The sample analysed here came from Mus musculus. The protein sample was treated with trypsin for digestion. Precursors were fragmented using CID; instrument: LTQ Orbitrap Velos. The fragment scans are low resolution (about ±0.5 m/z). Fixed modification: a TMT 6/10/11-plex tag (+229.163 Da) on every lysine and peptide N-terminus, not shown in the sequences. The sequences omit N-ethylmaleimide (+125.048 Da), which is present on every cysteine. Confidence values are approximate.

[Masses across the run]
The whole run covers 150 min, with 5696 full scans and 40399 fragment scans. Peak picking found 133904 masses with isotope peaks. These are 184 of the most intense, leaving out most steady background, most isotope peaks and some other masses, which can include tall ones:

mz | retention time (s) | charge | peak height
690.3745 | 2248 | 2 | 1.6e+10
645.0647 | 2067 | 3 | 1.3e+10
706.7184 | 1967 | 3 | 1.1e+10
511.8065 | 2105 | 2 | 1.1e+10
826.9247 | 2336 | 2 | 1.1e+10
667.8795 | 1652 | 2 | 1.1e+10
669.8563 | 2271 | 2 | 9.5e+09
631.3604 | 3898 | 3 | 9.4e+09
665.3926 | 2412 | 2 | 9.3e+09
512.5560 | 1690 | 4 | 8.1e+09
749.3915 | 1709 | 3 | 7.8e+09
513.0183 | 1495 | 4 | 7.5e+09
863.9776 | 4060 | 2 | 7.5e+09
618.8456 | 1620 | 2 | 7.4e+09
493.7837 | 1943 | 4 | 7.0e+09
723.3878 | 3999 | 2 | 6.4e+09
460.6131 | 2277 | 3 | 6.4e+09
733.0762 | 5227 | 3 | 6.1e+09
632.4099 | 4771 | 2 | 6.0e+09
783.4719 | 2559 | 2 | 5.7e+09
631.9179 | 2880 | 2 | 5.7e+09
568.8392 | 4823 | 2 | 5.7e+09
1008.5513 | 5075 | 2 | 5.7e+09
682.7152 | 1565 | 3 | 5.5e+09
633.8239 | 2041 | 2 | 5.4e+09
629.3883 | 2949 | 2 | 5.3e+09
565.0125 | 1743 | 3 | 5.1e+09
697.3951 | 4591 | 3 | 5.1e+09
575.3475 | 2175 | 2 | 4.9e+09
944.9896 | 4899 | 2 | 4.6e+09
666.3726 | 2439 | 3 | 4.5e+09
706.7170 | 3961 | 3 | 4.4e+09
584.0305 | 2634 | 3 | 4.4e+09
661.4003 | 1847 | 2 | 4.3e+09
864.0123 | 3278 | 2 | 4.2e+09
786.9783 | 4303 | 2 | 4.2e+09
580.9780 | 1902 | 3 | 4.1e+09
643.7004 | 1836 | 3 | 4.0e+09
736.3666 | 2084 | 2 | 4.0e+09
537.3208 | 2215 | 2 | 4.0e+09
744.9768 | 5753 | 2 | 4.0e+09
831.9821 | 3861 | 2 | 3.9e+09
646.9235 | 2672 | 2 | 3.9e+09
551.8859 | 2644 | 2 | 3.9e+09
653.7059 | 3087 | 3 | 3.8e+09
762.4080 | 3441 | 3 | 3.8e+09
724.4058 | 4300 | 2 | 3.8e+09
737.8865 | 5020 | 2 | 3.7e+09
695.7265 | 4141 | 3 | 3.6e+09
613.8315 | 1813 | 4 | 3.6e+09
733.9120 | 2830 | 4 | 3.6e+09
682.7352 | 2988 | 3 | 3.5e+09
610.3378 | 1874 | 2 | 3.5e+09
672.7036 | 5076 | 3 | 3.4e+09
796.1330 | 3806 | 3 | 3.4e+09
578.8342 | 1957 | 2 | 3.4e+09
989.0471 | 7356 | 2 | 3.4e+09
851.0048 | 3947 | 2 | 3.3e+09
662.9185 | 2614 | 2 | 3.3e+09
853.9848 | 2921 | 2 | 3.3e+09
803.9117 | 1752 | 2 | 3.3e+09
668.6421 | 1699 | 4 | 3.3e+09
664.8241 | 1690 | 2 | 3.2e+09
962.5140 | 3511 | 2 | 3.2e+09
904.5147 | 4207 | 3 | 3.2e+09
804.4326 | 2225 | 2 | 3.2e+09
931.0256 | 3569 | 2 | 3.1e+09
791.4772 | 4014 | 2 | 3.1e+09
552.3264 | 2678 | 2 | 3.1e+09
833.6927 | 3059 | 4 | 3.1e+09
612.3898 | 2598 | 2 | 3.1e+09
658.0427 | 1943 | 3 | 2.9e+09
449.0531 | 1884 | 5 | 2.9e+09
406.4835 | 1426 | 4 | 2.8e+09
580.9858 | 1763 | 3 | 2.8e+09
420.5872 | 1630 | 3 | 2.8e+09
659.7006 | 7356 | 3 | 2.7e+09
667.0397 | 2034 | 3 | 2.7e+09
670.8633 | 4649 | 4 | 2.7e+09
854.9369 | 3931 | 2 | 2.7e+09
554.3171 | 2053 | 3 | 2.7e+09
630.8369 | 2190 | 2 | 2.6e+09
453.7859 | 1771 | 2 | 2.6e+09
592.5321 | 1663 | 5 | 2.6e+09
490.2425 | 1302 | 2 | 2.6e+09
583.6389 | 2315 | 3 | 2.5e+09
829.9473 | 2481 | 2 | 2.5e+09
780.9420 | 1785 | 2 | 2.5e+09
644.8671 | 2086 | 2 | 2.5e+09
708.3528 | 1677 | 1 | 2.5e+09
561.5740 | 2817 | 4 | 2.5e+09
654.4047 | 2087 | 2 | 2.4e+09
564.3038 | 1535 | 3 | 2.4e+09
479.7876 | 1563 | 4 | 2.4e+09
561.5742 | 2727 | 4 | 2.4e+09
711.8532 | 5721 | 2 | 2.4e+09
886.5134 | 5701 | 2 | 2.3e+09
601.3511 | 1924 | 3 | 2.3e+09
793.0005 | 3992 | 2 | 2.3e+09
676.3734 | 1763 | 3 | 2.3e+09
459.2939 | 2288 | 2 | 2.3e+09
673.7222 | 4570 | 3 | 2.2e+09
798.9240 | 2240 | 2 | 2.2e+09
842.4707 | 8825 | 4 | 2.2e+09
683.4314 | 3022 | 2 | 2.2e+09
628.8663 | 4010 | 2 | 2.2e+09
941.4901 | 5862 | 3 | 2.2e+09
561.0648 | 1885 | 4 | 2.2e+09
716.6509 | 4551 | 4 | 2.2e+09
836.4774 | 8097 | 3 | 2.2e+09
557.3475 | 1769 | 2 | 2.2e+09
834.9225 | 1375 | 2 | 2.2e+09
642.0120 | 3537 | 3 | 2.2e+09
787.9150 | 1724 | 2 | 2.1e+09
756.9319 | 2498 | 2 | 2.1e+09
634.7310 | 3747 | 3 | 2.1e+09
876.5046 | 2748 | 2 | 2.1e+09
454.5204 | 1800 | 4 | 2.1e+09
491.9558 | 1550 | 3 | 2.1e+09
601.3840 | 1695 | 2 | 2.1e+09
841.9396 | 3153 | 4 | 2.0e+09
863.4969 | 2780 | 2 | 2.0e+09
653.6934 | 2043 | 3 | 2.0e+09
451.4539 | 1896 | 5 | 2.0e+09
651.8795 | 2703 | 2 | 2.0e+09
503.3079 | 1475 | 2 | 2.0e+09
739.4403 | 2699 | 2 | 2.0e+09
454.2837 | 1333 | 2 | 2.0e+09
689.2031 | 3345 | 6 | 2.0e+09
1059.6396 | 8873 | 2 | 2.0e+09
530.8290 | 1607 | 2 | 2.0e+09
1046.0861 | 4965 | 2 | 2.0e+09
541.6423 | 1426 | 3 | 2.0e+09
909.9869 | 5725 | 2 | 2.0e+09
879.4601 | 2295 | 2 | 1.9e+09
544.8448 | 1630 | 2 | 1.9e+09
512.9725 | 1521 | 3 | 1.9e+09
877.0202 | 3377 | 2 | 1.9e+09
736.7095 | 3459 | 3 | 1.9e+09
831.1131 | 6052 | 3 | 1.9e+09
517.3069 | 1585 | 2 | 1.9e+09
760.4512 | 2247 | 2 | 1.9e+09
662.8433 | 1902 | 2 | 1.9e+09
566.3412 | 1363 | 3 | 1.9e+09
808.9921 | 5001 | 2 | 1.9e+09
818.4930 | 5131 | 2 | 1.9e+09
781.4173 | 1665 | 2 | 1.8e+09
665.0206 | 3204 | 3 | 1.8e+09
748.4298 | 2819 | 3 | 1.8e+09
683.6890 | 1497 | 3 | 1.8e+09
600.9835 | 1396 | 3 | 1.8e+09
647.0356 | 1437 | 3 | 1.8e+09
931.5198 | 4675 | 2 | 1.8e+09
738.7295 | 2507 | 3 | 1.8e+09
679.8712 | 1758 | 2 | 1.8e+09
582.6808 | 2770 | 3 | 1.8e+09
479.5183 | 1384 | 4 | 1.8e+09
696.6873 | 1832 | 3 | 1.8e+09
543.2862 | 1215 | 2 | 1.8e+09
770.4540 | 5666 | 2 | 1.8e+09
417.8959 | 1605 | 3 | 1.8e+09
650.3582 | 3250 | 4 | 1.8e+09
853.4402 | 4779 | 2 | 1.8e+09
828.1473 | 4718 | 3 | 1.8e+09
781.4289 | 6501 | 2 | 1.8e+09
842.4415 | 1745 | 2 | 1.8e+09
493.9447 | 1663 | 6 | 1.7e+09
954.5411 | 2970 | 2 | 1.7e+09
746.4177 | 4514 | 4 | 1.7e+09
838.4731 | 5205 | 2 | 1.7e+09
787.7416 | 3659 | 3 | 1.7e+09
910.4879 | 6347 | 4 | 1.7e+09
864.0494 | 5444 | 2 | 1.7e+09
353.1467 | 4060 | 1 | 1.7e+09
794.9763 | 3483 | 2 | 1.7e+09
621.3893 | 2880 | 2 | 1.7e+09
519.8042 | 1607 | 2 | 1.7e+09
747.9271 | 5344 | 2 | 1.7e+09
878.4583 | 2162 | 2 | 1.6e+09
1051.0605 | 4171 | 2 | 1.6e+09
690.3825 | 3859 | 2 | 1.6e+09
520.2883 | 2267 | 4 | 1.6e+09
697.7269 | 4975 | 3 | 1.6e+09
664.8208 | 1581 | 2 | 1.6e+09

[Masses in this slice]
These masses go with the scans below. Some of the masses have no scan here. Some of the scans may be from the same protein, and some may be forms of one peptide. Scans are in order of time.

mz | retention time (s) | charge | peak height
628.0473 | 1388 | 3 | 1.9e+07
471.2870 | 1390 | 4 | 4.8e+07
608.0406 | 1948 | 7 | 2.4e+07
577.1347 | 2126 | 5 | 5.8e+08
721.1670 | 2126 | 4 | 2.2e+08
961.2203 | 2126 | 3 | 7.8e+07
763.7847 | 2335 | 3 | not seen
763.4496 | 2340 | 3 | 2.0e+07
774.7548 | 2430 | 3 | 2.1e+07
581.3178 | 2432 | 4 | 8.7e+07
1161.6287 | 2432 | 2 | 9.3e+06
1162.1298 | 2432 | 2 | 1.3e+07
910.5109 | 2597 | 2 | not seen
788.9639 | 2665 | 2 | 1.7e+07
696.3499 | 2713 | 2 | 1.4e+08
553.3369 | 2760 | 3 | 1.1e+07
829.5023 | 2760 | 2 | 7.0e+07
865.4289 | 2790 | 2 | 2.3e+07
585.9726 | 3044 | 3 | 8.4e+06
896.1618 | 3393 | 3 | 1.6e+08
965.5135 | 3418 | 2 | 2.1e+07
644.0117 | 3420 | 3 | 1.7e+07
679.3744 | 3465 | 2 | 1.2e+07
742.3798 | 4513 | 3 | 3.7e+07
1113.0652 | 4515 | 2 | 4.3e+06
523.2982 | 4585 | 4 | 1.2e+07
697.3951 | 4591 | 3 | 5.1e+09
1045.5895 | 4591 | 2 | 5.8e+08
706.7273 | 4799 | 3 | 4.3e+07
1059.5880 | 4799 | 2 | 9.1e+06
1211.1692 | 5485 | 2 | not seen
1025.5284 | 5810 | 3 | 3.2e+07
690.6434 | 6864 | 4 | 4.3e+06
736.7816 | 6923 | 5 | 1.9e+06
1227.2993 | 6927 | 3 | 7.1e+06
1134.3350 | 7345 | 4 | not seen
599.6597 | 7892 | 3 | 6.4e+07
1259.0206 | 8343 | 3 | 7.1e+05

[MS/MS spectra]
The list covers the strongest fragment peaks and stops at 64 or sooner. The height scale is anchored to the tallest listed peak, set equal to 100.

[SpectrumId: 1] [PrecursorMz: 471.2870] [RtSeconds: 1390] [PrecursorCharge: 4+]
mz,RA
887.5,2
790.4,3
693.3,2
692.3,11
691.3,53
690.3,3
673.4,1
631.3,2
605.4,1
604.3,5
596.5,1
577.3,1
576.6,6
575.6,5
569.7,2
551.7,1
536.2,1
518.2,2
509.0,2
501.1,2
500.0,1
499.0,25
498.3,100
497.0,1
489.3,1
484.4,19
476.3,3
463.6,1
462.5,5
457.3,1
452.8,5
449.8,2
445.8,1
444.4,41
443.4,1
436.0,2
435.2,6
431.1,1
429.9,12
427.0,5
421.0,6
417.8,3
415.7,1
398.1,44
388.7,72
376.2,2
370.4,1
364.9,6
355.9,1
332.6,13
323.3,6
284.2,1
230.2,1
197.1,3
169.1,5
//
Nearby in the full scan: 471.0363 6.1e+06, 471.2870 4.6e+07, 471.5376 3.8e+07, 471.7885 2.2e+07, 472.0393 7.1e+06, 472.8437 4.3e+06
Ions assigned: {"y1+ +K": 376.2, "y2+ +C": 604.3, "y3+ +S": 691.3, "y4+ +V": 790.4, "b4++": 429.9, "b5++ +H": 498.3, "b5+++": 332.6, "b7+++ +PV": 398.1, "y5-H2O++": 435.2, "b3-NH3+": 484.4, "b2+ or y5++": 444.4, "y2+ isotope": 605.4, "y3+ isotope": 692.3}
Sequence: TLGKHPVSCK
Reliability: almost certain
Source protein: Hydroxyacyl-coenzyme A dehydrogenase, mitochondrial (Hadh, Q61425)

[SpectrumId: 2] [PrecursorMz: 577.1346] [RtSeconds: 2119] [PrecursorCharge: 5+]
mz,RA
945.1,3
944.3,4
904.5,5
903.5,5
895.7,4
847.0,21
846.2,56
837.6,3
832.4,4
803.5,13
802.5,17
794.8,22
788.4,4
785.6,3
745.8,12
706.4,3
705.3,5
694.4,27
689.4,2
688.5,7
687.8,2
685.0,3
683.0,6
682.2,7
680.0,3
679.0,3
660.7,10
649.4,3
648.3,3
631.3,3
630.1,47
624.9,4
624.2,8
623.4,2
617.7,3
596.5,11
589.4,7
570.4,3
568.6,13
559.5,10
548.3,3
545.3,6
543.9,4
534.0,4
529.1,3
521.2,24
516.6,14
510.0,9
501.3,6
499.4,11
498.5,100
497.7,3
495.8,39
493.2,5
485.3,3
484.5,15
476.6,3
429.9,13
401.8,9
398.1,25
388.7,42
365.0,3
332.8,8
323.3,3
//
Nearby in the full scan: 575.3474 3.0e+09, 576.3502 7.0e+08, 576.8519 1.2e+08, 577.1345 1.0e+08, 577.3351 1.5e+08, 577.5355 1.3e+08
Ions assigned: {"y5+": 648.3, "y6+ +G": 705.3, "y7++ +P": 401.8, "y9++ +DT": 510.0, "y12++ +SCK": 846.2, "y14+++ +PV": 630.1, "b4++": 429.9, "b5++ +H": 498.5, "b7++ +PV": 596.5, "b11+++": 660.7, "b12+++ +T": 694.4, "b14+++ or b9-NH3++": 745.8, "y16+++ or b15+++": 794.8, "y7+ or y11++": 802.5, "y6+ isotope": 706.4}
Sequence: TLGKHPVSCKDTPGFIVNR
Reliability: almost certain
Source protein: Hydroxyacyl-coenzyme A dehydrogenase, mitochondrial (Hadh, Q61425)

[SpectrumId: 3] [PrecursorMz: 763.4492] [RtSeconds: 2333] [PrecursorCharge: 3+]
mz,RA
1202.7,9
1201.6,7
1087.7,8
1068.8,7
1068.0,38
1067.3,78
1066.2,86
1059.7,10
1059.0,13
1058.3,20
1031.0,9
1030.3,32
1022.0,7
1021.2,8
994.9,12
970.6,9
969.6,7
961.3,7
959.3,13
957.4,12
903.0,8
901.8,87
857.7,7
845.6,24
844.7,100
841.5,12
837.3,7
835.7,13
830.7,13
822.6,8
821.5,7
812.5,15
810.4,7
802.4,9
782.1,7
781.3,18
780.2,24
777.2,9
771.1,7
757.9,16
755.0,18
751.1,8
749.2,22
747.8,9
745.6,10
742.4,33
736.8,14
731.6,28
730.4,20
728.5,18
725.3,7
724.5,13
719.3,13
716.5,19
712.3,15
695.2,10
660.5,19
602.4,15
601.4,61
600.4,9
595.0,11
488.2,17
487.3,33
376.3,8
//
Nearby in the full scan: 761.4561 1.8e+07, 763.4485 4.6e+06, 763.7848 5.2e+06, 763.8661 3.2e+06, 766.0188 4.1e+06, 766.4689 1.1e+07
Ions assigned: {"y1+ +K": 376.3, "y3+ +PQ": 601.4, "y4+ +E": 730.4, "y5+ +K": 1087.7, "y6++ +T": 595.0, "y7++ +M": 660.5, "y8++ +Q": 724.5, "y11++ +LQI": 901.8, "y12++ +D": 959.3, "y13++ +A": 994.9, "b3+ +AAD": 487.3, "b4+ +L": 600.4, "b5+ +Q": 728.5, "b6+ +I": 841.5, "b7+ +Q": 969.6, "b9+ +MT": 1201.6, "b10++ +K": 780.2, "b11++ +E": 844.7, "b13++ +PQ": 957.4, "b10-H2O++": 771.1, "y3+ isotope": 602.4}
Sequence: AADLQIQMTKEPQK
Reliability: almost certain
Source protein: Branched-chain-amino-acid aminotransferase, mitochondrial (Bcat2, O35855)

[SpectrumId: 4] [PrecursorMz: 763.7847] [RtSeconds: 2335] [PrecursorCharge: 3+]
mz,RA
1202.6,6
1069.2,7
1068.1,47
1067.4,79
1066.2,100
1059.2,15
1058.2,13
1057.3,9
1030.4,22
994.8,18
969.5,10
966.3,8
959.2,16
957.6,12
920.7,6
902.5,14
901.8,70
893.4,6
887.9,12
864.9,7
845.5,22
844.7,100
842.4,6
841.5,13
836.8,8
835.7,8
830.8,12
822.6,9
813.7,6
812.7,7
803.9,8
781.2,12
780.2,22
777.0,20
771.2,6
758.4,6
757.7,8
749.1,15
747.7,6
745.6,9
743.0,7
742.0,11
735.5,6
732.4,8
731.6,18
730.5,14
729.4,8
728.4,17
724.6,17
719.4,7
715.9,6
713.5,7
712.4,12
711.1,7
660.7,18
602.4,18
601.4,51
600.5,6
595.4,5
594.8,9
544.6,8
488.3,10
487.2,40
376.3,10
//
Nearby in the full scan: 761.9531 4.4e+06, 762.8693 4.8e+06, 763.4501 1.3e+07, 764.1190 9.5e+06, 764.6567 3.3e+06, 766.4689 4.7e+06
Ions assigned: {"y1+ +K": 376.3, "y3+ +PQ": 601.4, "y4+ +E": 730.5, "y7++ +MTK": 660.7, "y8++ +Q": 724.6, "y11++ +LQI": 901.8, "y12++ +D": 959.2, "y13++ +A": 994.8, "b3+ +AAD": 487.2, "b4+ +L": 600.5, "b5+ +Q": 728.4, "b6+ +I": 841.5, "b7+ +Q": 969.5, "b10++ +MTK": 780.2, "b11++ +E": 844.7, "y4-H2O+": 712.4, "b3+ isotope": 488.3, "y3+ isotope": 602.4, "y4-H2O+ isotope": 713.5, "b5+ isotope": 729.4, "b6+ isotope": 842.4}
Sequence: AADLQIQMTKEPQK picked at isotope +1
Reliability: highly likely
Source protein: Branched-chain-amino-acid aminotransferase, mitochondrial (Bcat2, O35855)

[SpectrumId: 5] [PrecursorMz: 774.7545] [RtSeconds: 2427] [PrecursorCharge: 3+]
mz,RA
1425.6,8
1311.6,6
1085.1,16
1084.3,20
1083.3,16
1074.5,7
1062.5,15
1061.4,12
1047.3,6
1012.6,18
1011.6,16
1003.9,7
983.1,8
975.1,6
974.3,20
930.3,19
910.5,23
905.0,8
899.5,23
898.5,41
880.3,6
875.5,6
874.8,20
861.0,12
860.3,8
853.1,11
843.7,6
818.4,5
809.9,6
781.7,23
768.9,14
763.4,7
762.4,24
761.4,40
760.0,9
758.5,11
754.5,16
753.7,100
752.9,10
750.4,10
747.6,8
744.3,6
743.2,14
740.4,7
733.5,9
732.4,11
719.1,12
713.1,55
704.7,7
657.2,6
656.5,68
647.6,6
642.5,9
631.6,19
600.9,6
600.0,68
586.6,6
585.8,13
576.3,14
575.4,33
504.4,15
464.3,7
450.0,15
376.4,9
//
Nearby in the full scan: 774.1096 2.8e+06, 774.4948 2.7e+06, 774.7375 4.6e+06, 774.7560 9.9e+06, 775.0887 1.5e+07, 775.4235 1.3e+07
Ions assigned: {"y1+ +K": 376.4, "y2+ +Q": 504.4, "y3+ +A": 575.4, "y4+ +W": 761.4, "y5+ +H": 898.5, "y5++": 450.0, "y6+ +L": 1011.6, "y8++ +HL": 631.6, "y10++ +NE": 752.9, "y13++ +PQE": 930.3, "b2+ +SF": 464.3, "b5+ +PQE": 818.4, "b7+ +NE": 1061.4, "b8++ +H": 600.0, "b9+ +L": 1311.6, "b9++": 656.5, "b10++ +L": 713.1, "b11++ +H": 781.7, "b12++ +W": 874.8, "b14++ +AQ": 974.3, "parent-H2O+++": 768.9, "y3+ isotope": 576.3, "y4+ isotope": 762.4, "y5+ isotope": 899.5}
Sequence: SFPQENEHLLHWAQK
Reliability: almost certain
Source protein: Transforming growth factor beta receptor type 3 (Tgfbr3, O88393)

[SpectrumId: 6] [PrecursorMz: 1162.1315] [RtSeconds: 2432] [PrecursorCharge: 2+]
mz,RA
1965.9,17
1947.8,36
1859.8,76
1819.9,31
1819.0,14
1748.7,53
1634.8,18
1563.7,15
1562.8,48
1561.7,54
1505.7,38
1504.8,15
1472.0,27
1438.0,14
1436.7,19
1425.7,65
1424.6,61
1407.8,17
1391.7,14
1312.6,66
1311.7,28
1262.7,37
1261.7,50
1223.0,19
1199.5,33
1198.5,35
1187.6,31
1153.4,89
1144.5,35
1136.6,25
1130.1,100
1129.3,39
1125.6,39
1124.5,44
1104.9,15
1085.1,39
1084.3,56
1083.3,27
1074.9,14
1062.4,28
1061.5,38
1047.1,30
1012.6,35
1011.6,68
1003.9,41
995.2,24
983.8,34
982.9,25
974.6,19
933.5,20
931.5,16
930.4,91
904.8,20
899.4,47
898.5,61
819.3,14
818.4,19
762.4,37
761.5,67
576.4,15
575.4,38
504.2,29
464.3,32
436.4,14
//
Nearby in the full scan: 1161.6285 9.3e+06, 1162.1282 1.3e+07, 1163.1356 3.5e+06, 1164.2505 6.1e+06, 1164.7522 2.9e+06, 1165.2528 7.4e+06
Ions assigned: {"y2+ +QK": 504.2, "y3+ +A": 575.4, "y4+ +W": 761.5, "y5+ +H": 898.5, "y6+ +L": 1011.6, "y7+ +L": 1124.5, "y8+ +H": 1261.7, "y10+ +N(+0.98)E": 1505.7, "y11+ +E": 1634.8, "y13+ +PQ": 1859.8, "y13++": 930.4, "y14++ +F": 1003.9, "b2+ +SF": 464.3, "b5+ +PQE": 818.4, "b6+ +N(+0.98)": 933.5, "b9+ +EHL": 1312.6, "b10+ +L": 1425.7, "b12+ +HW": 1748.7, "b13+ +A": 1819.9, "b14++ +Q": 974.6, "y14-H2O++": 995.2, "b10-H2O+": 1407.8, "a2+": 436.4, "parent-H2O++": 1153.4, "y3+ isotope": 576.4, "y4+ isotope": 762.4, "y6+ isotope": 1012.6, "y7+ isotope": 1125.6, "y8+ isotope": 1262.7}
Sequence: SFPQEN(+0.98)EHLLHWAQK
Reliability: about even
Next best: SFPQENEHLLHWAQK picked at isotope +1, about even; SFPQ(+0.98)ENEHLLHWAQK, less likely
Source protein: Transforming growth factor beta receptor type 3 (Tgfbr3, O88393)

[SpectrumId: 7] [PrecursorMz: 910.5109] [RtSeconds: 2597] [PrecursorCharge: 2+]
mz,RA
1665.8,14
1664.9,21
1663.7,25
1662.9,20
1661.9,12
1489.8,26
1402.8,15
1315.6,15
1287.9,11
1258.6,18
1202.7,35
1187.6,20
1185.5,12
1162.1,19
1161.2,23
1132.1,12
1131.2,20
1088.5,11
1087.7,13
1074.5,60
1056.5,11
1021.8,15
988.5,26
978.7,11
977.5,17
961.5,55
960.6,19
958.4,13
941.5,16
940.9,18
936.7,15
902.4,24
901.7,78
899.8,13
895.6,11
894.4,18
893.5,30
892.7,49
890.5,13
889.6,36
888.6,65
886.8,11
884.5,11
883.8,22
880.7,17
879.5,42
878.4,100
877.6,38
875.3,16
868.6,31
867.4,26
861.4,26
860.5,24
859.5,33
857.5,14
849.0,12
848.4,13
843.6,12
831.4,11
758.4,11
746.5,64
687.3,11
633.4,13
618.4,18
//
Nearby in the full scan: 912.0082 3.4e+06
Ions assigned: {"y6+": 633.4, "y8+ +NI": 860.5, "y9+ +T": 961.5, "y10+ +I": 1074.5, "y11+ +Q": 1202.7, "y12+ +L": 1315.6, "y13+ +S": 1402.8, "y14+ +S": 1489.8, "b4+": 618.4, "b6+ +QI": 859.5, "b7+ +T": 960.6, "b9+ +NI": 1187.6, "b10+ +A": 1258.6, "y7+ or b5+": 746.5, "b8-H2O+ or y10-H2O+": 1056.5, "parent-H2O++": 901.7}
Sequence: TSSLQITNIANATTR
Reliability: almost certain
Source protein: Hydroxyacyl-coenzyme A dehydrogenase, mitochondrial (Hadh, Q61425)

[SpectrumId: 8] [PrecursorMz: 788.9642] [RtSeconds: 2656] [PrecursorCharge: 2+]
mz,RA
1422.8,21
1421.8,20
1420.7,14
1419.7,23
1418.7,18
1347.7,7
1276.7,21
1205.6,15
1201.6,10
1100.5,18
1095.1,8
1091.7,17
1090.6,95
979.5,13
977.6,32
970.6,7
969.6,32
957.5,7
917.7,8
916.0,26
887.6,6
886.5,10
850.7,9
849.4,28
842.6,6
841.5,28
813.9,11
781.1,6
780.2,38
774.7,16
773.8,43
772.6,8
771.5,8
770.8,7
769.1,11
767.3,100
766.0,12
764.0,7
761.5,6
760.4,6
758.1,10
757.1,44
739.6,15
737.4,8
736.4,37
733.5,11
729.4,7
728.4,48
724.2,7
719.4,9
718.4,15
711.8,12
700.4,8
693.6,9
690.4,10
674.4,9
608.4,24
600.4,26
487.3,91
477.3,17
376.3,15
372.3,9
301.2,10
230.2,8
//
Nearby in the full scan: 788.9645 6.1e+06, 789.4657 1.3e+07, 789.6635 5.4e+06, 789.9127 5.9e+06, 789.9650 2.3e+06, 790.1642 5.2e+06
Compared with scan 3, the neutral mass is about 711.41 Da lighter. The peaks in common include scan 3's b3+, b4+, b5+, b6+, b7+, b9+ and y1+.
Ions assigned: {"y1+ +K": 376.3, "y2+ +T": 477.3, "y3+ +M": 608.4, "y4+ +Q": 736.4, "y5+ +I": 849.4, "y6+ +Q": 977.6, "y7+ +L": 1090.6, "y8+ +D": 1205.6, "y9+ +A": 1276.7, "b1+ +A": 301.2, "b2+ +A": 372.3, "b3+ +D": 487.3, "b4+ +L": 600.4, "b5+ +Q": 728.4, "b6+ +I": 841.5, "b7+ +Q": 969.6, "b8+ +M": 1100.5, "b9+ +T": 1201.6, "y4-H2O+": 718.4, "a5+": 700.4, "parent-H2O++": 780.2, "b5+ isotope": 729.4, "y4+ isotope": 737.4, "b6+ isotope": 842.6, "b7+ isotope": 970.6, "y7+ isotope": 1091.7}
Sequence: AADLQIQMTK
Reliability: almost certain
Source protein: Branched-chain-amino-acid aminotransferase, mitochondrial (Bcat2, O35855)

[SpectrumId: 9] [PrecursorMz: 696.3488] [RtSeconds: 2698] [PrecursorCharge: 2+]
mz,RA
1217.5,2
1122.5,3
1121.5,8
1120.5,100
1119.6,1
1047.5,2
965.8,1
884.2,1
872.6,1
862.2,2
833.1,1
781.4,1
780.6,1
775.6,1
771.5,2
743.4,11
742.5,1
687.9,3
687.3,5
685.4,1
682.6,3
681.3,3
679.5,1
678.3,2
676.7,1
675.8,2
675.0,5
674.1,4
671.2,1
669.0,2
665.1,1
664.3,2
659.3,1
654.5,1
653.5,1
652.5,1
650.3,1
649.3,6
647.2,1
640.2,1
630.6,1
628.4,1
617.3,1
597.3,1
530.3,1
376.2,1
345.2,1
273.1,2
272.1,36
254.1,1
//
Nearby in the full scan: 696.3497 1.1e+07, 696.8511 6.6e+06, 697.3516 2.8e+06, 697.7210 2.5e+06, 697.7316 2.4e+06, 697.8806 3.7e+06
Ions assigned: {"y2+ +PR": 272.1, "y5+ +MMD": 649.3, "b5+": 743.4, "b8+ +MMD": 1120.5, "parent-H2O++": 687.3, "y5+ isotope": 650.3, "b8+ isotope": 1121.5}
Sequence: DVAIDMMDPR
Reliability: highly likely
Source protein: Syntaxin-5 (Stx5, Q8K1E0)

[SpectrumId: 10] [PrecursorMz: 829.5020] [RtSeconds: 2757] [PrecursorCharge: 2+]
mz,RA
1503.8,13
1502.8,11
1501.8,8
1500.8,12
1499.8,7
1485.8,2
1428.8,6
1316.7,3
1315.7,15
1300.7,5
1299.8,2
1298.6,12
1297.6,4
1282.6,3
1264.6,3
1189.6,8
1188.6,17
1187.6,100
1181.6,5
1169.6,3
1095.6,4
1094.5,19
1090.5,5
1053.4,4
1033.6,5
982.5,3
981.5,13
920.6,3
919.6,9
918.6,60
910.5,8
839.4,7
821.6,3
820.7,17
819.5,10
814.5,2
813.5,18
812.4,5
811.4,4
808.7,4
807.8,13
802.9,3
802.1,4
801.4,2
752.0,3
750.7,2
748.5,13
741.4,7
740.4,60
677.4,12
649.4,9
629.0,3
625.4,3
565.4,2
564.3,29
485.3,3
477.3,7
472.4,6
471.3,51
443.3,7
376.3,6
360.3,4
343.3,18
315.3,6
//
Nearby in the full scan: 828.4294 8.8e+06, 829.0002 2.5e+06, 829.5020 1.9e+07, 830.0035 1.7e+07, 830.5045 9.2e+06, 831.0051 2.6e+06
Ions assigned: {"y1+ +K": 376.3, "y2+ +T": 477.3, "y3+ +S": 564.3, "y4+ +I": 677.4, "y5+ +A": 748.5, "y6+ +A": 819.5, "y7+ +V": 918.6, "y8+ +D": 1033.6, "y9+ +G": 1090.5, "y10+ +P": 1187.6, "y11+ +Q": 1315.7, "b1+ +L": 343.3, "b2+ +Q": 471.3, "b4+ +PG": 625.4, "b5+ +D": 740.4, "b6+ +V": 839.4, "b7+ +A": 910.5, "b8+ +A": 981.5, "b9+ +I": 1094.5, "b10+ +S": 1181.6, "b11+ +T": 1282.6, "y10-H2O+": 1169.6, "y11-H2O+": 1297.6, "y11-NH3+": 1298.6, "y11-H2O++": 649.4, "b11-H2O+": 1264.6, "a1+": 315.3, "a2+": 443.3, "a6+": 811.4, "parent-H2O++": 820.7, "b2+ isotope": 472.4, "y3+ isotope": 565.4, "b5+ isotope": 741.4, "y7+ isotope": 919.6, "b8+ isotope": 982.5, "b9+ isotope": 1095.6, "y10+ isotope": 1188.6, "y11-NH3+ isotope": 1299.8, "y11+ isotope": 1316.7}
Sequence: LQPGDVAAISTK
Reliability: almost certain
Source protein: Superkiller complex protein 2 (Skic2, Q6NZR5)

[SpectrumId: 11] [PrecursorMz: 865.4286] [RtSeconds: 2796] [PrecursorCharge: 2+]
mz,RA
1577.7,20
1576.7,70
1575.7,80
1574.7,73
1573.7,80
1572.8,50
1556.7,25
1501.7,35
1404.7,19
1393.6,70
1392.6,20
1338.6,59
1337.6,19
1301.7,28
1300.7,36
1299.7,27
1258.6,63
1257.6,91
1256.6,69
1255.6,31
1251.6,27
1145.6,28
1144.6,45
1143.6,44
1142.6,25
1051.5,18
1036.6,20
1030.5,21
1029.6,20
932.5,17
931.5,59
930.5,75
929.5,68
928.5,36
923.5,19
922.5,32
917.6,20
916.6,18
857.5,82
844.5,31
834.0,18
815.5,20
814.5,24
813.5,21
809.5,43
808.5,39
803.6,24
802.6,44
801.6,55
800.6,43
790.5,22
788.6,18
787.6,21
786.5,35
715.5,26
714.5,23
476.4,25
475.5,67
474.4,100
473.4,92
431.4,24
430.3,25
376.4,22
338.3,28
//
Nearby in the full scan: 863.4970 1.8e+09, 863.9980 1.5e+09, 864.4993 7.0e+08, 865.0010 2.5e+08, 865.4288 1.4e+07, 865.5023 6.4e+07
Ions assigned: {"y2+ +YR": 338.3, "y5+ +NCE": 809.5, "y6+ +L": 922.5, "y10+": 1337.6, "b5+": 808.5, "b9+": 1392.6, "b5-H2O+": 790.5, "y6+ isotope": 923.5}
Sequence: YSSLQLNCEYR
Reliability: more likely than not
Source protein: Fibronectin type-III domain-containing protein 3A (Fndc3a, Q8BX90), if the peptide is right

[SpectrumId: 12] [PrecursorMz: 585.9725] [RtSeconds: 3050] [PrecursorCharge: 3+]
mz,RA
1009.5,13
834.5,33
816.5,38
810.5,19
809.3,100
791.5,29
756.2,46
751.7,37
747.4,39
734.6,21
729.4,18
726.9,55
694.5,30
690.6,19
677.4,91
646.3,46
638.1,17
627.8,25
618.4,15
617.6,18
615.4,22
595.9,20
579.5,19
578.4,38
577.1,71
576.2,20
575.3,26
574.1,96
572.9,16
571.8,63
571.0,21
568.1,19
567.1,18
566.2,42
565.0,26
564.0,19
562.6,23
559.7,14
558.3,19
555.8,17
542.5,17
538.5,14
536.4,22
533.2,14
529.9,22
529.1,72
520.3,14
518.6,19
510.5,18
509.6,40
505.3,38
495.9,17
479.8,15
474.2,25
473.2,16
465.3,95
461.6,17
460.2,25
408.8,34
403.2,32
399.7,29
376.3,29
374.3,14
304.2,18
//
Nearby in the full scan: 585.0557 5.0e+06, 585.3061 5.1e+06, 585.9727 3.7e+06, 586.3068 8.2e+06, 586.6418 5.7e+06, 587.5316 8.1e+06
Ions assigned: {"y2+ +ER": 304.2, "y3+ +V": 403.2, "y4+ +Y": 566.2, "y5+ +Q": 694.5, "y6+ +D": 809.3, "y8+ +SL": 1009.5, "y9++ +T": 555.8, "b3+ +STD": 533.2, "b4+ +I": 646.3, "b5+ +T": 747.4, "b6+ +S": 834.5, "b7++ +L": 474.2, "b9++ +DQ": 595.9, "b10++ +Y": 677.4, "b11++ +V": 726.9, "b12++ +E": 791.5, "b5-H2O+": 729.4, "b6-H2O++": 408.8, "b7-H2O++": 465.3, "y8++ or a3+": 505.3, "y4+ isotope": 567.1, "y6+ isotope": 810.5}
Sequence: STDITSLDQYVER
Reliability: almost certain
Source protein: Endoplasmin (Hsp90b1, P08113)

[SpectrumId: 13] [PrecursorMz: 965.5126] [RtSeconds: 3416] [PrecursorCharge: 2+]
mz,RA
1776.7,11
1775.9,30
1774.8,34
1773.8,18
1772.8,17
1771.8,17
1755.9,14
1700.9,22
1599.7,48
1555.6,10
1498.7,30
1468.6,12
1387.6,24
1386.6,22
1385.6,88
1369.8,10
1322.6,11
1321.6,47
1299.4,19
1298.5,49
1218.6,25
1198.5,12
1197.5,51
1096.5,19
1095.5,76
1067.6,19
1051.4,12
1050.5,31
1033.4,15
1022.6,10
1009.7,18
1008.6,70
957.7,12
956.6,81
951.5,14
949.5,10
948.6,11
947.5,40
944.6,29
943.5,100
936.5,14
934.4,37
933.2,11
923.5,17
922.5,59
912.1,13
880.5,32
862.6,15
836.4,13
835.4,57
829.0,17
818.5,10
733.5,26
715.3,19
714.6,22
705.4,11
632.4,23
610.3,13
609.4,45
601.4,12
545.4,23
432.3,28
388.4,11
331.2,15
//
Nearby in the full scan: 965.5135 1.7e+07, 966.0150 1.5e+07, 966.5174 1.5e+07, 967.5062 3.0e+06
Ions assigned: {"y5+": 609.4, "y7+ +PE": 835.4, "y8+ +S": 922.5, "y9+ +Q": 1050.5, "y10+ +F": 1197.5, "y11+ +T": 1298.5, "y12+ +S": 1385.6, "y13+ +L": 1498.7, "y14+ +T": 1599.7, "b1+ +T": 331.2, "b2+ +T": 432.3, "b3+ +L": 545.4, "b4+ +S": 632.4, "b5+ +T": 733.5, "b6+ +F": 880.5, "b7+ +Q": 1008.6, "b8+ +S": 1095.5, "b10+ +PE": 1321.6, "b11+ +F": 1468.6, "b12+ +S": 1555.6, "b14+ +VT": 1755.9, "y9-NH3+": 1033.4, "b5-H2O+": 715.3, "b6-H2O+": 862.6, "a5+": 705.4, "a8+": 1067.6, "parent-H2O++": 956.6, "y5+ isotope": 610.3, "y7+ isotope": 836.4, "y8+ isotope": 923.5, "b7+ isotope": 1009.7, "y9+ isotope": 1051.4, "b8+ isotope": 1096.5, "y10+ isotope": 1198.5, "y11+ isotope": 1299.4, "b10+ isotope": 1322.6, "y12+ isotope": 1386.6}
Sequence: TTLSTFQSPEFSVTR
Reliability: almost certain
Source protein: Sorting nexin-5 (Snx5, Q9D8U8)

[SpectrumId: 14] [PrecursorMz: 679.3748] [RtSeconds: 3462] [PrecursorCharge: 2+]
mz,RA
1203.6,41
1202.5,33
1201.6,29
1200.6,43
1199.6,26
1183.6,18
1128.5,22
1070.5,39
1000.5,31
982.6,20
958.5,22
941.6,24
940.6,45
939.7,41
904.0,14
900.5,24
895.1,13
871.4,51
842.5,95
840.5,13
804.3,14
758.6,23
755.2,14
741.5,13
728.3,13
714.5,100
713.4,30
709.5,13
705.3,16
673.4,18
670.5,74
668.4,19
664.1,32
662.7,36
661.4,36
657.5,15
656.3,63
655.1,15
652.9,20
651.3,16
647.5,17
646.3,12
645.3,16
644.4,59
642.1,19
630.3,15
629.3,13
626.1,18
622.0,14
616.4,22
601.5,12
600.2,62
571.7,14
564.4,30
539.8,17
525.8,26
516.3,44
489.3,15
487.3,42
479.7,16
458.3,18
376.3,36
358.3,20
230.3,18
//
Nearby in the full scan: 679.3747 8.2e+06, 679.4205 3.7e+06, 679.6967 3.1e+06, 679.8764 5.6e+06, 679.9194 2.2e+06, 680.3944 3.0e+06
Ions assigned: {"y3+ +CIR": 516.3, "y6+ +LLE": 871.4, "y7+ +E": 1000.5, "b1+ +Q": 358.3, "b2+ +E": 487.3, "b3+ +L": 600.2, "b4+ +L": 713.4, "b5+ +E": 842.5, "b6+ +C": 1070.5, "b7+ +I": 1183.6, "parent-H2O++": 670.5}
Sequence: QELLECIR
Reliability: almost certain
Source protein: Branched-chain-amino-acid aminotransferase, mitochondrial (Bcat2, O35855)

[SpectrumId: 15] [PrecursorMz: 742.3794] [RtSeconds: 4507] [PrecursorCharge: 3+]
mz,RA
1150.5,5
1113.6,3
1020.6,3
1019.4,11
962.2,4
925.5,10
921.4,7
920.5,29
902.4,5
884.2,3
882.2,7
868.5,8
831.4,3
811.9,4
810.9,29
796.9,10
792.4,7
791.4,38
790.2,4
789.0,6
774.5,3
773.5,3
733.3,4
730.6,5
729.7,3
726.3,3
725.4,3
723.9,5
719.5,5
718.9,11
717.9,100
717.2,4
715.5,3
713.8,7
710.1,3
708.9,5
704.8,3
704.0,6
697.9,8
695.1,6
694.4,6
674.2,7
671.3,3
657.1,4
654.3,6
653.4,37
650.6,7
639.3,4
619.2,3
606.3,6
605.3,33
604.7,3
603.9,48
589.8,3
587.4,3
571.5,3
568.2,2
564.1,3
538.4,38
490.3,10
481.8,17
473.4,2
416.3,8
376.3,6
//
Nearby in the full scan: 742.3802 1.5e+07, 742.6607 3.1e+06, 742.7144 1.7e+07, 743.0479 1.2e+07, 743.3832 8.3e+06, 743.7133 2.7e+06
Ions assigned: {"y1+ +K": 376.3, "y2+ +N": 490.3, "y3+ +N(+0.98)": 605.3, "y4+ +W": 791.4, "y5+ +E": 920.5, "y6+ +V": 1019.4, "y7+ +M": 1150.5, "y9++ +ML": 697.9, "b4+": 694.4, "b5+ +H": 831.4, "b5++": 416.3, "b6++ +M": 481.8, "b7++ +L": 538.4, "b8++ +M": 603.9, "b9++ +V": 653.4, "b10++ +E": 717.9, "b11++ +W": 810.9, "b12++ +N(+0.98)": 868.5, "b13++ +N": 925.5, "y5-H2O+": 902.4, "y3+ isotope": 606.3, "y4+ isotope": 792.4, "y5+ isotope": 921.4, "y6+ isotope": 1020.6}
Sequence: TFTDHMLMVEWN(+0.98)NK
Reliability: highly likely
Source protein: Branched-chain-amino-acid aminotransferase, mitochondrial (Bcat2, O35855)

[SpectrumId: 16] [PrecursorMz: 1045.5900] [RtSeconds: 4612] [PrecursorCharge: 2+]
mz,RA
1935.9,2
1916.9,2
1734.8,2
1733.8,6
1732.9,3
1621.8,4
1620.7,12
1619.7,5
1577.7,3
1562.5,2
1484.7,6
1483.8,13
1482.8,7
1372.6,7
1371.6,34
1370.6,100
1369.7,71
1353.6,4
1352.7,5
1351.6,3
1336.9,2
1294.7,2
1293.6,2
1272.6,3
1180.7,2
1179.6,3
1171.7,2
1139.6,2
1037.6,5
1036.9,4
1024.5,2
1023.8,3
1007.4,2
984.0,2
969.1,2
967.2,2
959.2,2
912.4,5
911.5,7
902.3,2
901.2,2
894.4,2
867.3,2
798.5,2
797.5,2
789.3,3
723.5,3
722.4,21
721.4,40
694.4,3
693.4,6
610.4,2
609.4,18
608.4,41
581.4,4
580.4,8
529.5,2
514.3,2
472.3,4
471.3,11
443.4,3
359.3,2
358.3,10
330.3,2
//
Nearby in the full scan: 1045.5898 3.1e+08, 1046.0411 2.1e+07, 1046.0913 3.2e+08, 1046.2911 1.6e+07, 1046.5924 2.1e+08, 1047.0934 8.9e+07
Ions assigned: {"y4+": 514.3, "y7+ +GPE": 797.5, "y8+ +N": 911.5, "y10+ +ME": 1171.7, "y11+ +T": 1272.6, "y12+ +P": 1369.7, "y13+ +I": 1482.8, "y14+ +H": 1619.7, "y15+ +L": 1732.9, "b1+ +Q": 358.3, "b2+ +L": 471.3, "b3+ +H": 608.4, "b4+ +I": 721.4, "b8+": 1179.6, "b9+ +N": 1293.6, "y12-H2O+": 1351.6, "y12-NH3+": 1352.7, "a1+": 330.3, "a2+": 443.4, "a3+": 580.4, "a4+": 693.4, "b1+ isotope": 359.3, "b2+ isotope": 472.3, "b3+ isotope": 609.4, "y8+ isotope": 912.4, "b8+ isotope": 1180.7, "y12-NH3+ isotope": 1353.6}
Sequence: QLHIPTMENGPELILR
Reliability: almost certain
Source protein: Branched-chain-amino-acid aminotransferase, mitochondrial (Bcat2, O35855)

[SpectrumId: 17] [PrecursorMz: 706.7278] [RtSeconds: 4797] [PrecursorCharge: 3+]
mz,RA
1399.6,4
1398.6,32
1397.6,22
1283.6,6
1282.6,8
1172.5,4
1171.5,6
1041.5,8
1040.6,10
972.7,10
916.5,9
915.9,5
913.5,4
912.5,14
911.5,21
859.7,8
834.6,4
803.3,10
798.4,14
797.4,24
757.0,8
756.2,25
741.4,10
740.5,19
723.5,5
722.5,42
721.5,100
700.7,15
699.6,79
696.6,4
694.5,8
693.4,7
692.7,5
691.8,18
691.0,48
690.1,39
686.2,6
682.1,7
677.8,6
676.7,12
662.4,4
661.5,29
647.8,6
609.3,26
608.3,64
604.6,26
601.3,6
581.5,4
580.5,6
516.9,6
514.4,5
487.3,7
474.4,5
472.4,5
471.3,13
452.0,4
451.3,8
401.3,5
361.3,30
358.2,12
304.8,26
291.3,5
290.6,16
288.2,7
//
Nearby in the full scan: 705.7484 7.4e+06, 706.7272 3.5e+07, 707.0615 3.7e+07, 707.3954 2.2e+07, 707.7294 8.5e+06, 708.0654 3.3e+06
Against scan 16, this peptide measures about 28.00 Da heavier. Recurring here: scan 16's b1+, b2+, b3+, b4+, y4+, y7+, y8+ and y10+. Shifted by that mass: that scan's y12+ to 1397.6.
Ions assigned: {"y2+ +LR": 288.2, "y3+ +I": 401.3, "y4+ +L": 514.4, "y6+ +PE": 740.5, "y7+ +G": 797.4, "y8+ +N": 911.5, "y9+ +E": 1040.6, "y10+ +M": 1171.5, "y12+ +PT(+27.99)": 1397.6, "y12++": 699.6, "y13++ +I": 756.2, "b1+ +Q": 358.2, "b2+ +L": 471.3, "b3+ +H": 608.3, "b3++": 304.8, "b4+ +I": 721.5, "b4++": 361.3, "b6++ +PT(+27.99)": 474.4, "b8++ +ME": 604.6, "b9++ +N": 661.5, "b10++ +G": 690.1, "b12++ +PE": 803.3, "b13++ +L": 859.7, "b15++ +IL": 972.7, "a3+": 580.5, "b2+ isotope": 472.4, "b3+ isotope": 609.3, "b4+ isotope": 722.5, "y6+ isotope": 741.4, "y7+ isotope": 798.4, "y8+ isotope": 912.5, "y9+ isotope": 1041.5, "y10+ isotope": 1172.5}
Sequence: QLHIPT(+27.99)MENGPELILR
Reliability: highly likely
Source protein: Branched-chain-amino-acid aminotransferase, mitochondrial (Bcat2, O35855)

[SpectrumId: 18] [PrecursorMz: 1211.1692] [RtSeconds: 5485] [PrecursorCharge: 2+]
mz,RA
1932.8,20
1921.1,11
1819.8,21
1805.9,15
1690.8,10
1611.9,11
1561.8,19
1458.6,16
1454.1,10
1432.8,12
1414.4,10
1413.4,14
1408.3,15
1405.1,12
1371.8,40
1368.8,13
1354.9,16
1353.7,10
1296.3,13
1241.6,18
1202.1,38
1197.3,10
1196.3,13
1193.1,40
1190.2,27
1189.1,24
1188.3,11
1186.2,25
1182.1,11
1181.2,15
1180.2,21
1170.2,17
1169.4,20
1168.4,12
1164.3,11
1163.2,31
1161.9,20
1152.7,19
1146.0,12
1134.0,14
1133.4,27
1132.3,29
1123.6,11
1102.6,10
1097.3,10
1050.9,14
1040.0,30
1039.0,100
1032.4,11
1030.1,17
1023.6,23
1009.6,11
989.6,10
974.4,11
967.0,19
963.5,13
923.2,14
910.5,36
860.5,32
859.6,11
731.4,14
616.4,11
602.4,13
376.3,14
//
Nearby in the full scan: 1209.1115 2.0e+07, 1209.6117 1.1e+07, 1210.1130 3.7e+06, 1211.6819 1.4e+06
Ions assigned: {"y1+ +K": 376.3, "y3+ +LI": 602.4, "y4+ +E": 731.4, "y5+ +E": 860.5, "y6+ +E": 989.6, "y7+ +I": 1102.6, "y10+ +PAT": 1371.8, "y11+ +S": 1458.6, "y14+ +VTF": 1805.9, "y15+ +D": 1921.1, "y16++ +R": 1039.0, "b3+ +DRD": 616.4, "b6+ +VTF": 963.5, "b11+": 1432.8, "b12+ +E": 1561.8, "b13+ +E": 1690.8, "b14+ +E": 1819.8, "b14++": 910.5, "b15+ +L": 1932.8, "b15++": 967.0, "b16++ +I": 1023.6, "y10-H2O+": 1353.7, "b7-H2O+": 1032.4, "parent-H2O++": 1202.1}
Sequence: DRDVTFSPATIEEELIK
Reliability: almost certain
Source protein: Mesencephalic astrocyte-derived neurotrophic factor (Manf, Q9CXI5)

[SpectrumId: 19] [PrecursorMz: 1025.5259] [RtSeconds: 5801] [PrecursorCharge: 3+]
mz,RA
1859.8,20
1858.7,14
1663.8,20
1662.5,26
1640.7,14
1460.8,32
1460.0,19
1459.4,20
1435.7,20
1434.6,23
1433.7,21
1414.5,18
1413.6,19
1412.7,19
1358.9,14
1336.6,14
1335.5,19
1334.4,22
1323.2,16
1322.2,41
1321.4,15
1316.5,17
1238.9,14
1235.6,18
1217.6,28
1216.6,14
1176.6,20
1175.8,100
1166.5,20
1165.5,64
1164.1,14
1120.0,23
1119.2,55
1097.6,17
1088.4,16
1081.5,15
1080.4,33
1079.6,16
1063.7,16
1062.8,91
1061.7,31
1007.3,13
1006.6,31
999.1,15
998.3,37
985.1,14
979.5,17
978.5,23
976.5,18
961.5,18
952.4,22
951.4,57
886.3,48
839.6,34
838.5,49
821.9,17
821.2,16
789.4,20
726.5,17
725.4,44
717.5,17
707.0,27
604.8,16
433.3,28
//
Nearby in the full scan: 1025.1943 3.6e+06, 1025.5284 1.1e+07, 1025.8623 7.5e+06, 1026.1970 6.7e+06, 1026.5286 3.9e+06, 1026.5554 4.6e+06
Ions assigned: {"y2+ +GK": 433.3, "y4+ +YE": 725.4, "y5+ +L": 838.5, "y6+ +I": 951.4, "y7+ +Q": 1079.6, "y8+ +H": 1216.6, "y10+ +PV": 1412.7, "y10++": 707.0, "y11+ +C": 1640.7, "y11++": 821.2, "y19++": 1235.6, "y21++ +VF": 1358.9, "b8+": 978.5, "b11+ +CQ(+0.98)V": 1434.6, "b14+ +CPV": 1858.7, "b15++ +H": 998.3, "b16++ +Q": 1062.8, "b17++ +I": 1119.2, "b18++ +L": 1175.8, "y4+ isotope": 726.5, "y6+ isotope": 952.4, "b8+ isotope": 979.5, "y10+ isotope": 1413.6, "b11+ isotope": 1435.7, "b14+ isotope": 1859.8}
Sequence: EVFGSGTACQ(+0.98)VCPVHQILYEGK
Reliability: about even
Source protein: Branched-chain-amino-acid aminotransferase, mitochondrial (Bcat2, O35855), if the peptide is right

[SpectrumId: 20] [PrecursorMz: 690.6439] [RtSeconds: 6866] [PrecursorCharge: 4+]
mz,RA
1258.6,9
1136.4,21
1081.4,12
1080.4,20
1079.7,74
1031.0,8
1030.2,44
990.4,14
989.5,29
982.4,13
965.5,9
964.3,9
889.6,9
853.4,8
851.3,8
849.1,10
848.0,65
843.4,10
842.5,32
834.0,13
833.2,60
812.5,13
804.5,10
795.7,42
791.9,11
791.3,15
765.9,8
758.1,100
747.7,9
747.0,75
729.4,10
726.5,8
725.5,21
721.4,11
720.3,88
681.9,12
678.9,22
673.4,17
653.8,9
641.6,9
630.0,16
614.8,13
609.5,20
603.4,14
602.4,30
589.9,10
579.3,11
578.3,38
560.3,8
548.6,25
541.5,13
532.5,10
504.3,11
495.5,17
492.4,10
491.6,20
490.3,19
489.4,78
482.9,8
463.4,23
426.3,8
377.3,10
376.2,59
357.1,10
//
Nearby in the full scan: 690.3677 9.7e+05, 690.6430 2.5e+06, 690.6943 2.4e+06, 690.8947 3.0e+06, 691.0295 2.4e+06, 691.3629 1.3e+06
Ions assigned: {"y1+ +K": 376.2, "y2+ +I": 489.4, "y3+ +I": 602.4, "y12++": 833.2, "y13++ +L": 889.6, "b4+": 720.3, "b6+ +MM": 982.4, "b15++": 1030.2, "b16++ +V": 1079.7, "b17++ +I": 1136.4, "y5-H2O+": 812.5, "a3+": 578.3, "y2+ isotope": 490.3, "y3+ isotope": 603.4, "b4+ isotope": 721.4}
Sequence: FTQNMMLPIIHYPNEVIIK
Reliability: almost certain
Source protein: NAD(P)H oxidoreductase RTN4IP1, mitochondrial (Rtn4ip1, Q924D0)

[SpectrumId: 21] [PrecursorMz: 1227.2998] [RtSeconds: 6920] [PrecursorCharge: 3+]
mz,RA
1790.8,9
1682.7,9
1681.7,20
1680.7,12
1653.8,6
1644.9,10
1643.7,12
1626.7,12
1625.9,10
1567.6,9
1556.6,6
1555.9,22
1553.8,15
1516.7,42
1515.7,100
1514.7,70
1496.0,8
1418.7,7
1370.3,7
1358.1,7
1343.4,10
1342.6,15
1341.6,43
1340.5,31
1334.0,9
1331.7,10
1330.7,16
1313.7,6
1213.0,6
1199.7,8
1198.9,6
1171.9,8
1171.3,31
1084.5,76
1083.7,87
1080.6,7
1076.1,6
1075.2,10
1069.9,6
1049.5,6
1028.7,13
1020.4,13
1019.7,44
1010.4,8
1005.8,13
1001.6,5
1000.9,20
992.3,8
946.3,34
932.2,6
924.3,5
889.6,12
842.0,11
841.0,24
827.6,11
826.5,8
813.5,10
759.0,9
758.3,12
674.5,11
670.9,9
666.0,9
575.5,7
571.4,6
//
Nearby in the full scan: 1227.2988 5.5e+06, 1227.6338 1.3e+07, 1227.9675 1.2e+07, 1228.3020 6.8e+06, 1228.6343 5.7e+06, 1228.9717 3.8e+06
Ions assigned: {"y4+": 674.5, "y10+": 1330.7, "y10++": 666.0, "y12+ +PS": 1514.7, "y16++": 1000.9, "b3+ +ILD": 571.4, "b7+": 1080.6, "b9+ +ME": 1340.5, "b9++": 670.9, "b12+ +PEN": 1680.7, "b12++": 841.0, "b13++ +P": 889.6, "b14++ +L": 946.3, "b15++ +F": 1019.7, "b16++ +Q": 1083.7, "y10-NH3+": 1313.7, "y13-NH3+": 1625.9, "b15-H2O++": 1010.4, "b27-H2O++": 1643.7, "y10+ isotope": 1331.7, "y13-NH3+ isotope": 1626.7}
Sequence: ILDGWHEMEPENPLFQPSPSMNNLVAQK
Reliability: highly likely
Source protein: Hydroxyacyl-coenzyme A dehydrogenase, mitochondrial (Hadh, Q61425)

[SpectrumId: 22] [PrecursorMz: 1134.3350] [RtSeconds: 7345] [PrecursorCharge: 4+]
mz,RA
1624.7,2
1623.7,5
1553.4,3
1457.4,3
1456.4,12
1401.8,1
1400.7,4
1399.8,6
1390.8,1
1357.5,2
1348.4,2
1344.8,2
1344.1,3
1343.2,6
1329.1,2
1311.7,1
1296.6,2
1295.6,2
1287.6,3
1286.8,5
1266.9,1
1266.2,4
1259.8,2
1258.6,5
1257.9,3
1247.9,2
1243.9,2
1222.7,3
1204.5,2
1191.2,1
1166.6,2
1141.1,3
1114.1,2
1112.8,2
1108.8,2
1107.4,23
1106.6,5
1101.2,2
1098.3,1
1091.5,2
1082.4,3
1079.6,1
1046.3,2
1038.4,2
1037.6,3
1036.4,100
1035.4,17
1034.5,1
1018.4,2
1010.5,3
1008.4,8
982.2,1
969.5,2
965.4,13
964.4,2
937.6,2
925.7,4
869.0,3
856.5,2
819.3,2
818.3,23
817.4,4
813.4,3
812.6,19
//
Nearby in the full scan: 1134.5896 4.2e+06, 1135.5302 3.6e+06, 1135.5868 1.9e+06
Ions assigned: nothing assigned
Sequence: no reliable match

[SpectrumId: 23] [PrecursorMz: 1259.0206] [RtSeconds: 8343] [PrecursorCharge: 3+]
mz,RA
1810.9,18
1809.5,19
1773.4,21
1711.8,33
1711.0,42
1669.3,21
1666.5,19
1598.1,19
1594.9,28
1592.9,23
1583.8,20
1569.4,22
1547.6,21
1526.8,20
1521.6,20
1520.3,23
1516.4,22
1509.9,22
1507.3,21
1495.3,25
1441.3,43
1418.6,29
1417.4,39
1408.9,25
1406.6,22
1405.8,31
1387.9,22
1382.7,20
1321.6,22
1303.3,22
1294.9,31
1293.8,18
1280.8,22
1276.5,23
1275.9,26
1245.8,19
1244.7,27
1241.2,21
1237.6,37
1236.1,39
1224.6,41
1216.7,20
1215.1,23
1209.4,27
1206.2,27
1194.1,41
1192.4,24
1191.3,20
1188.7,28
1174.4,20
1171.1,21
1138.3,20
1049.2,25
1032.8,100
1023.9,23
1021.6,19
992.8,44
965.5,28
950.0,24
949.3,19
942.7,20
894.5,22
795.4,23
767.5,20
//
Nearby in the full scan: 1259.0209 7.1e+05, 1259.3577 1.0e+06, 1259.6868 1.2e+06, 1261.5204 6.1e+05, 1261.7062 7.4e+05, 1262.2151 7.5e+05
Ions assigned: {"y7+": 942.7, "y15++": 949.3, "y16++ +S": 992.8, "y17++ +I": 1049.2, "y21++": 1276.5, "y24++ +GSD": 1405.8, "y25++ +A": 1441.3, "y28++ +GFV": 1592.9, "y29++ +F": 1666.5, "b5+": 795.4, "b6+ +V": 894.5, "b7+ +A": 965.5, "b10+ +GSD": 1224.6, "b24++": 1417.4, "b20-H2O++": 1194.1, "b21-H2O++": 1237.6}
Sequence: DVFGFVAGSDQLNVISCQGLSQGRPGISLVK
Reliability: highly likely
Source protein: Collagen alpha-1(VI) chain (Col6a1, Q04857)

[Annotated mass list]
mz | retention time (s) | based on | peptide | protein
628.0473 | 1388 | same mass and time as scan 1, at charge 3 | TLGKHPVSCK | Hadh
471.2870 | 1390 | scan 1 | TLGKHPVSCK | Hadh
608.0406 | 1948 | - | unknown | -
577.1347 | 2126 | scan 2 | TLGKHPVSCKDTPGFIVNR | Hadh
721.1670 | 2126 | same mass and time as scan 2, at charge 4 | TLGKHPVSCKDTPGFIVNR | Hadh
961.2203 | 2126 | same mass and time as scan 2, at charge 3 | TLGKHPVSCKDTPGFIVNR | Hadh
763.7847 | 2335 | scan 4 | AADLQIQMTKEPQK picked at isotope +1 | Bcat2
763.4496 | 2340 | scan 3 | AADLQIQMTKEPQK | Bcat2
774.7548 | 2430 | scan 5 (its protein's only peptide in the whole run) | SFPQENEHLLHWAQK | Tgfbr3 (rests on one peptide)
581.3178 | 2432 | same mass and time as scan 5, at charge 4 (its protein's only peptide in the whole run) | SFPQENEHLLHWAQK | Tgfbr3 (rests on one peptide)
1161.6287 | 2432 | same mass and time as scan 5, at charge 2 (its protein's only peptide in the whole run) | SFPQENEHLLHWAQK | Tgfbr3 (rests on one peptide)
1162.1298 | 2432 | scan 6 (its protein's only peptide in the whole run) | SFPQEN(+0.98)EHLLHWAQK (uncertain) | Tgfbr3 (rests on one peptide)
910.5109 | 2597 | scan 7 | TSSLQITNIANATTR | Hadh
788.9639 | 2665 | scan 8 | AADLQIQMTK | Bcat2
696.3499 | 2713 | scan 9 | DVAIDMMDPR | Stx5
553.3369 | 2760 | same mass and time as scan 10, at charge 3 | LQPGDVAAISTK | Skic2
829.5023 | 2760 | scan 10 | LQPGDVAAISTK | Skic2
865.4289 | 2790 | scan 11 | YSSLQLNCEYR (uncertain) | Fndc3a, if the peptide is right
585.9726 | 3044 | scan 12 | STDITSLDQYVER | Hsp90b1
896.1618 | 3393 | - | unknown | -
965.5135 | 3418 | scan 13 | TTLSTFQSPEFSVTR | Snx5
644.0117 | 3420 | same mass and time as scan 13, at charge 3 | TTLSTFQSPEFSVTR | Snx5
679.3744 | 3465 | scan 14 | QELLECIR | Bcat2
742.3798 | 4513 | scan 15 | TFTDHMLMVEWN(+0.98)NK | Bcat2
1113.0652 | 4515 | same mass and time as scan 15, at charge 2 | TFTDHMLMVEWN(+0.98)NK | Bcat2
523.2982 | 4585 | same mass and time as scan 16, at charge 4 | QLHIPTMENGPELILR | Bcat2
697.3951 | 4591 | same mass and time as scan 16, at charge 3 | QLHIPTMENGPELILR | Bcat2
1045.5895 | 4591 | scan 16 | QLHIPTMENGPELILR | Bcat2
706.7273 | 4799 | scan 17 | QLHIPT(+27.99)MENGPELILR | Bcat2
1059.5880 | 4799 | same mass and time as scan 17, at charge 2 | QLHIPT(+27.99)MENGPELILR | Bcat2
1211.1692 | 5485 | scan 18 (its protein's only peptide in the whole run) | DRDVTFSPATIEEELIK | Manf (rests on one peptide)
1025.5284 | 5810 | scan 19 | EVFGSGTACQ(+0.98)VCPVHQILYEGK (uncertain) | Bcat2, if the peptide is right
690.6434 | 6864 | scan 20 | FTQNMMLPIIHYPNEVIIK | Rtn4ip1
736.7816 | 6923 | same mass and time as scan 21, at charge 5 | ILDGWHEMEPENPLFQPSPSMNNLVAQK | Hadh
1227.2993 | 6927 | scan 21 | ILDGWHEMEPENPLFQPSPSMNNLVAQK | Hadh
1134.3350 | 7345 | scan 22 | unknown | -
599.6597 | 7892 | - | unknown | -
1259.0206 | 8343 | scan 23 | DVFGFVAGSDQLNVISCQGLSQGRPGISLVK | Col6a1

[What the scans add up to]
- Scans 1, 2, 7 and 21: 4 peptides of Hydroxyacyl-coenzyme A dehydrogenase, mitochondrial (Hadh, Q61425). These scans cover residues 148-162, 203-221 and 273-300 of its 314 residues.
- Scans 3, 4, 8, 14, 15, 16 and 17: 5 peptides of Branched-chain-amino-acid aminotransferase, mitochondrial (Bcat2, O35855). These scans cover residues 34-47, 60-73, 143-150 and 357-372 of its 393 residues. Scan 19 may belong here too.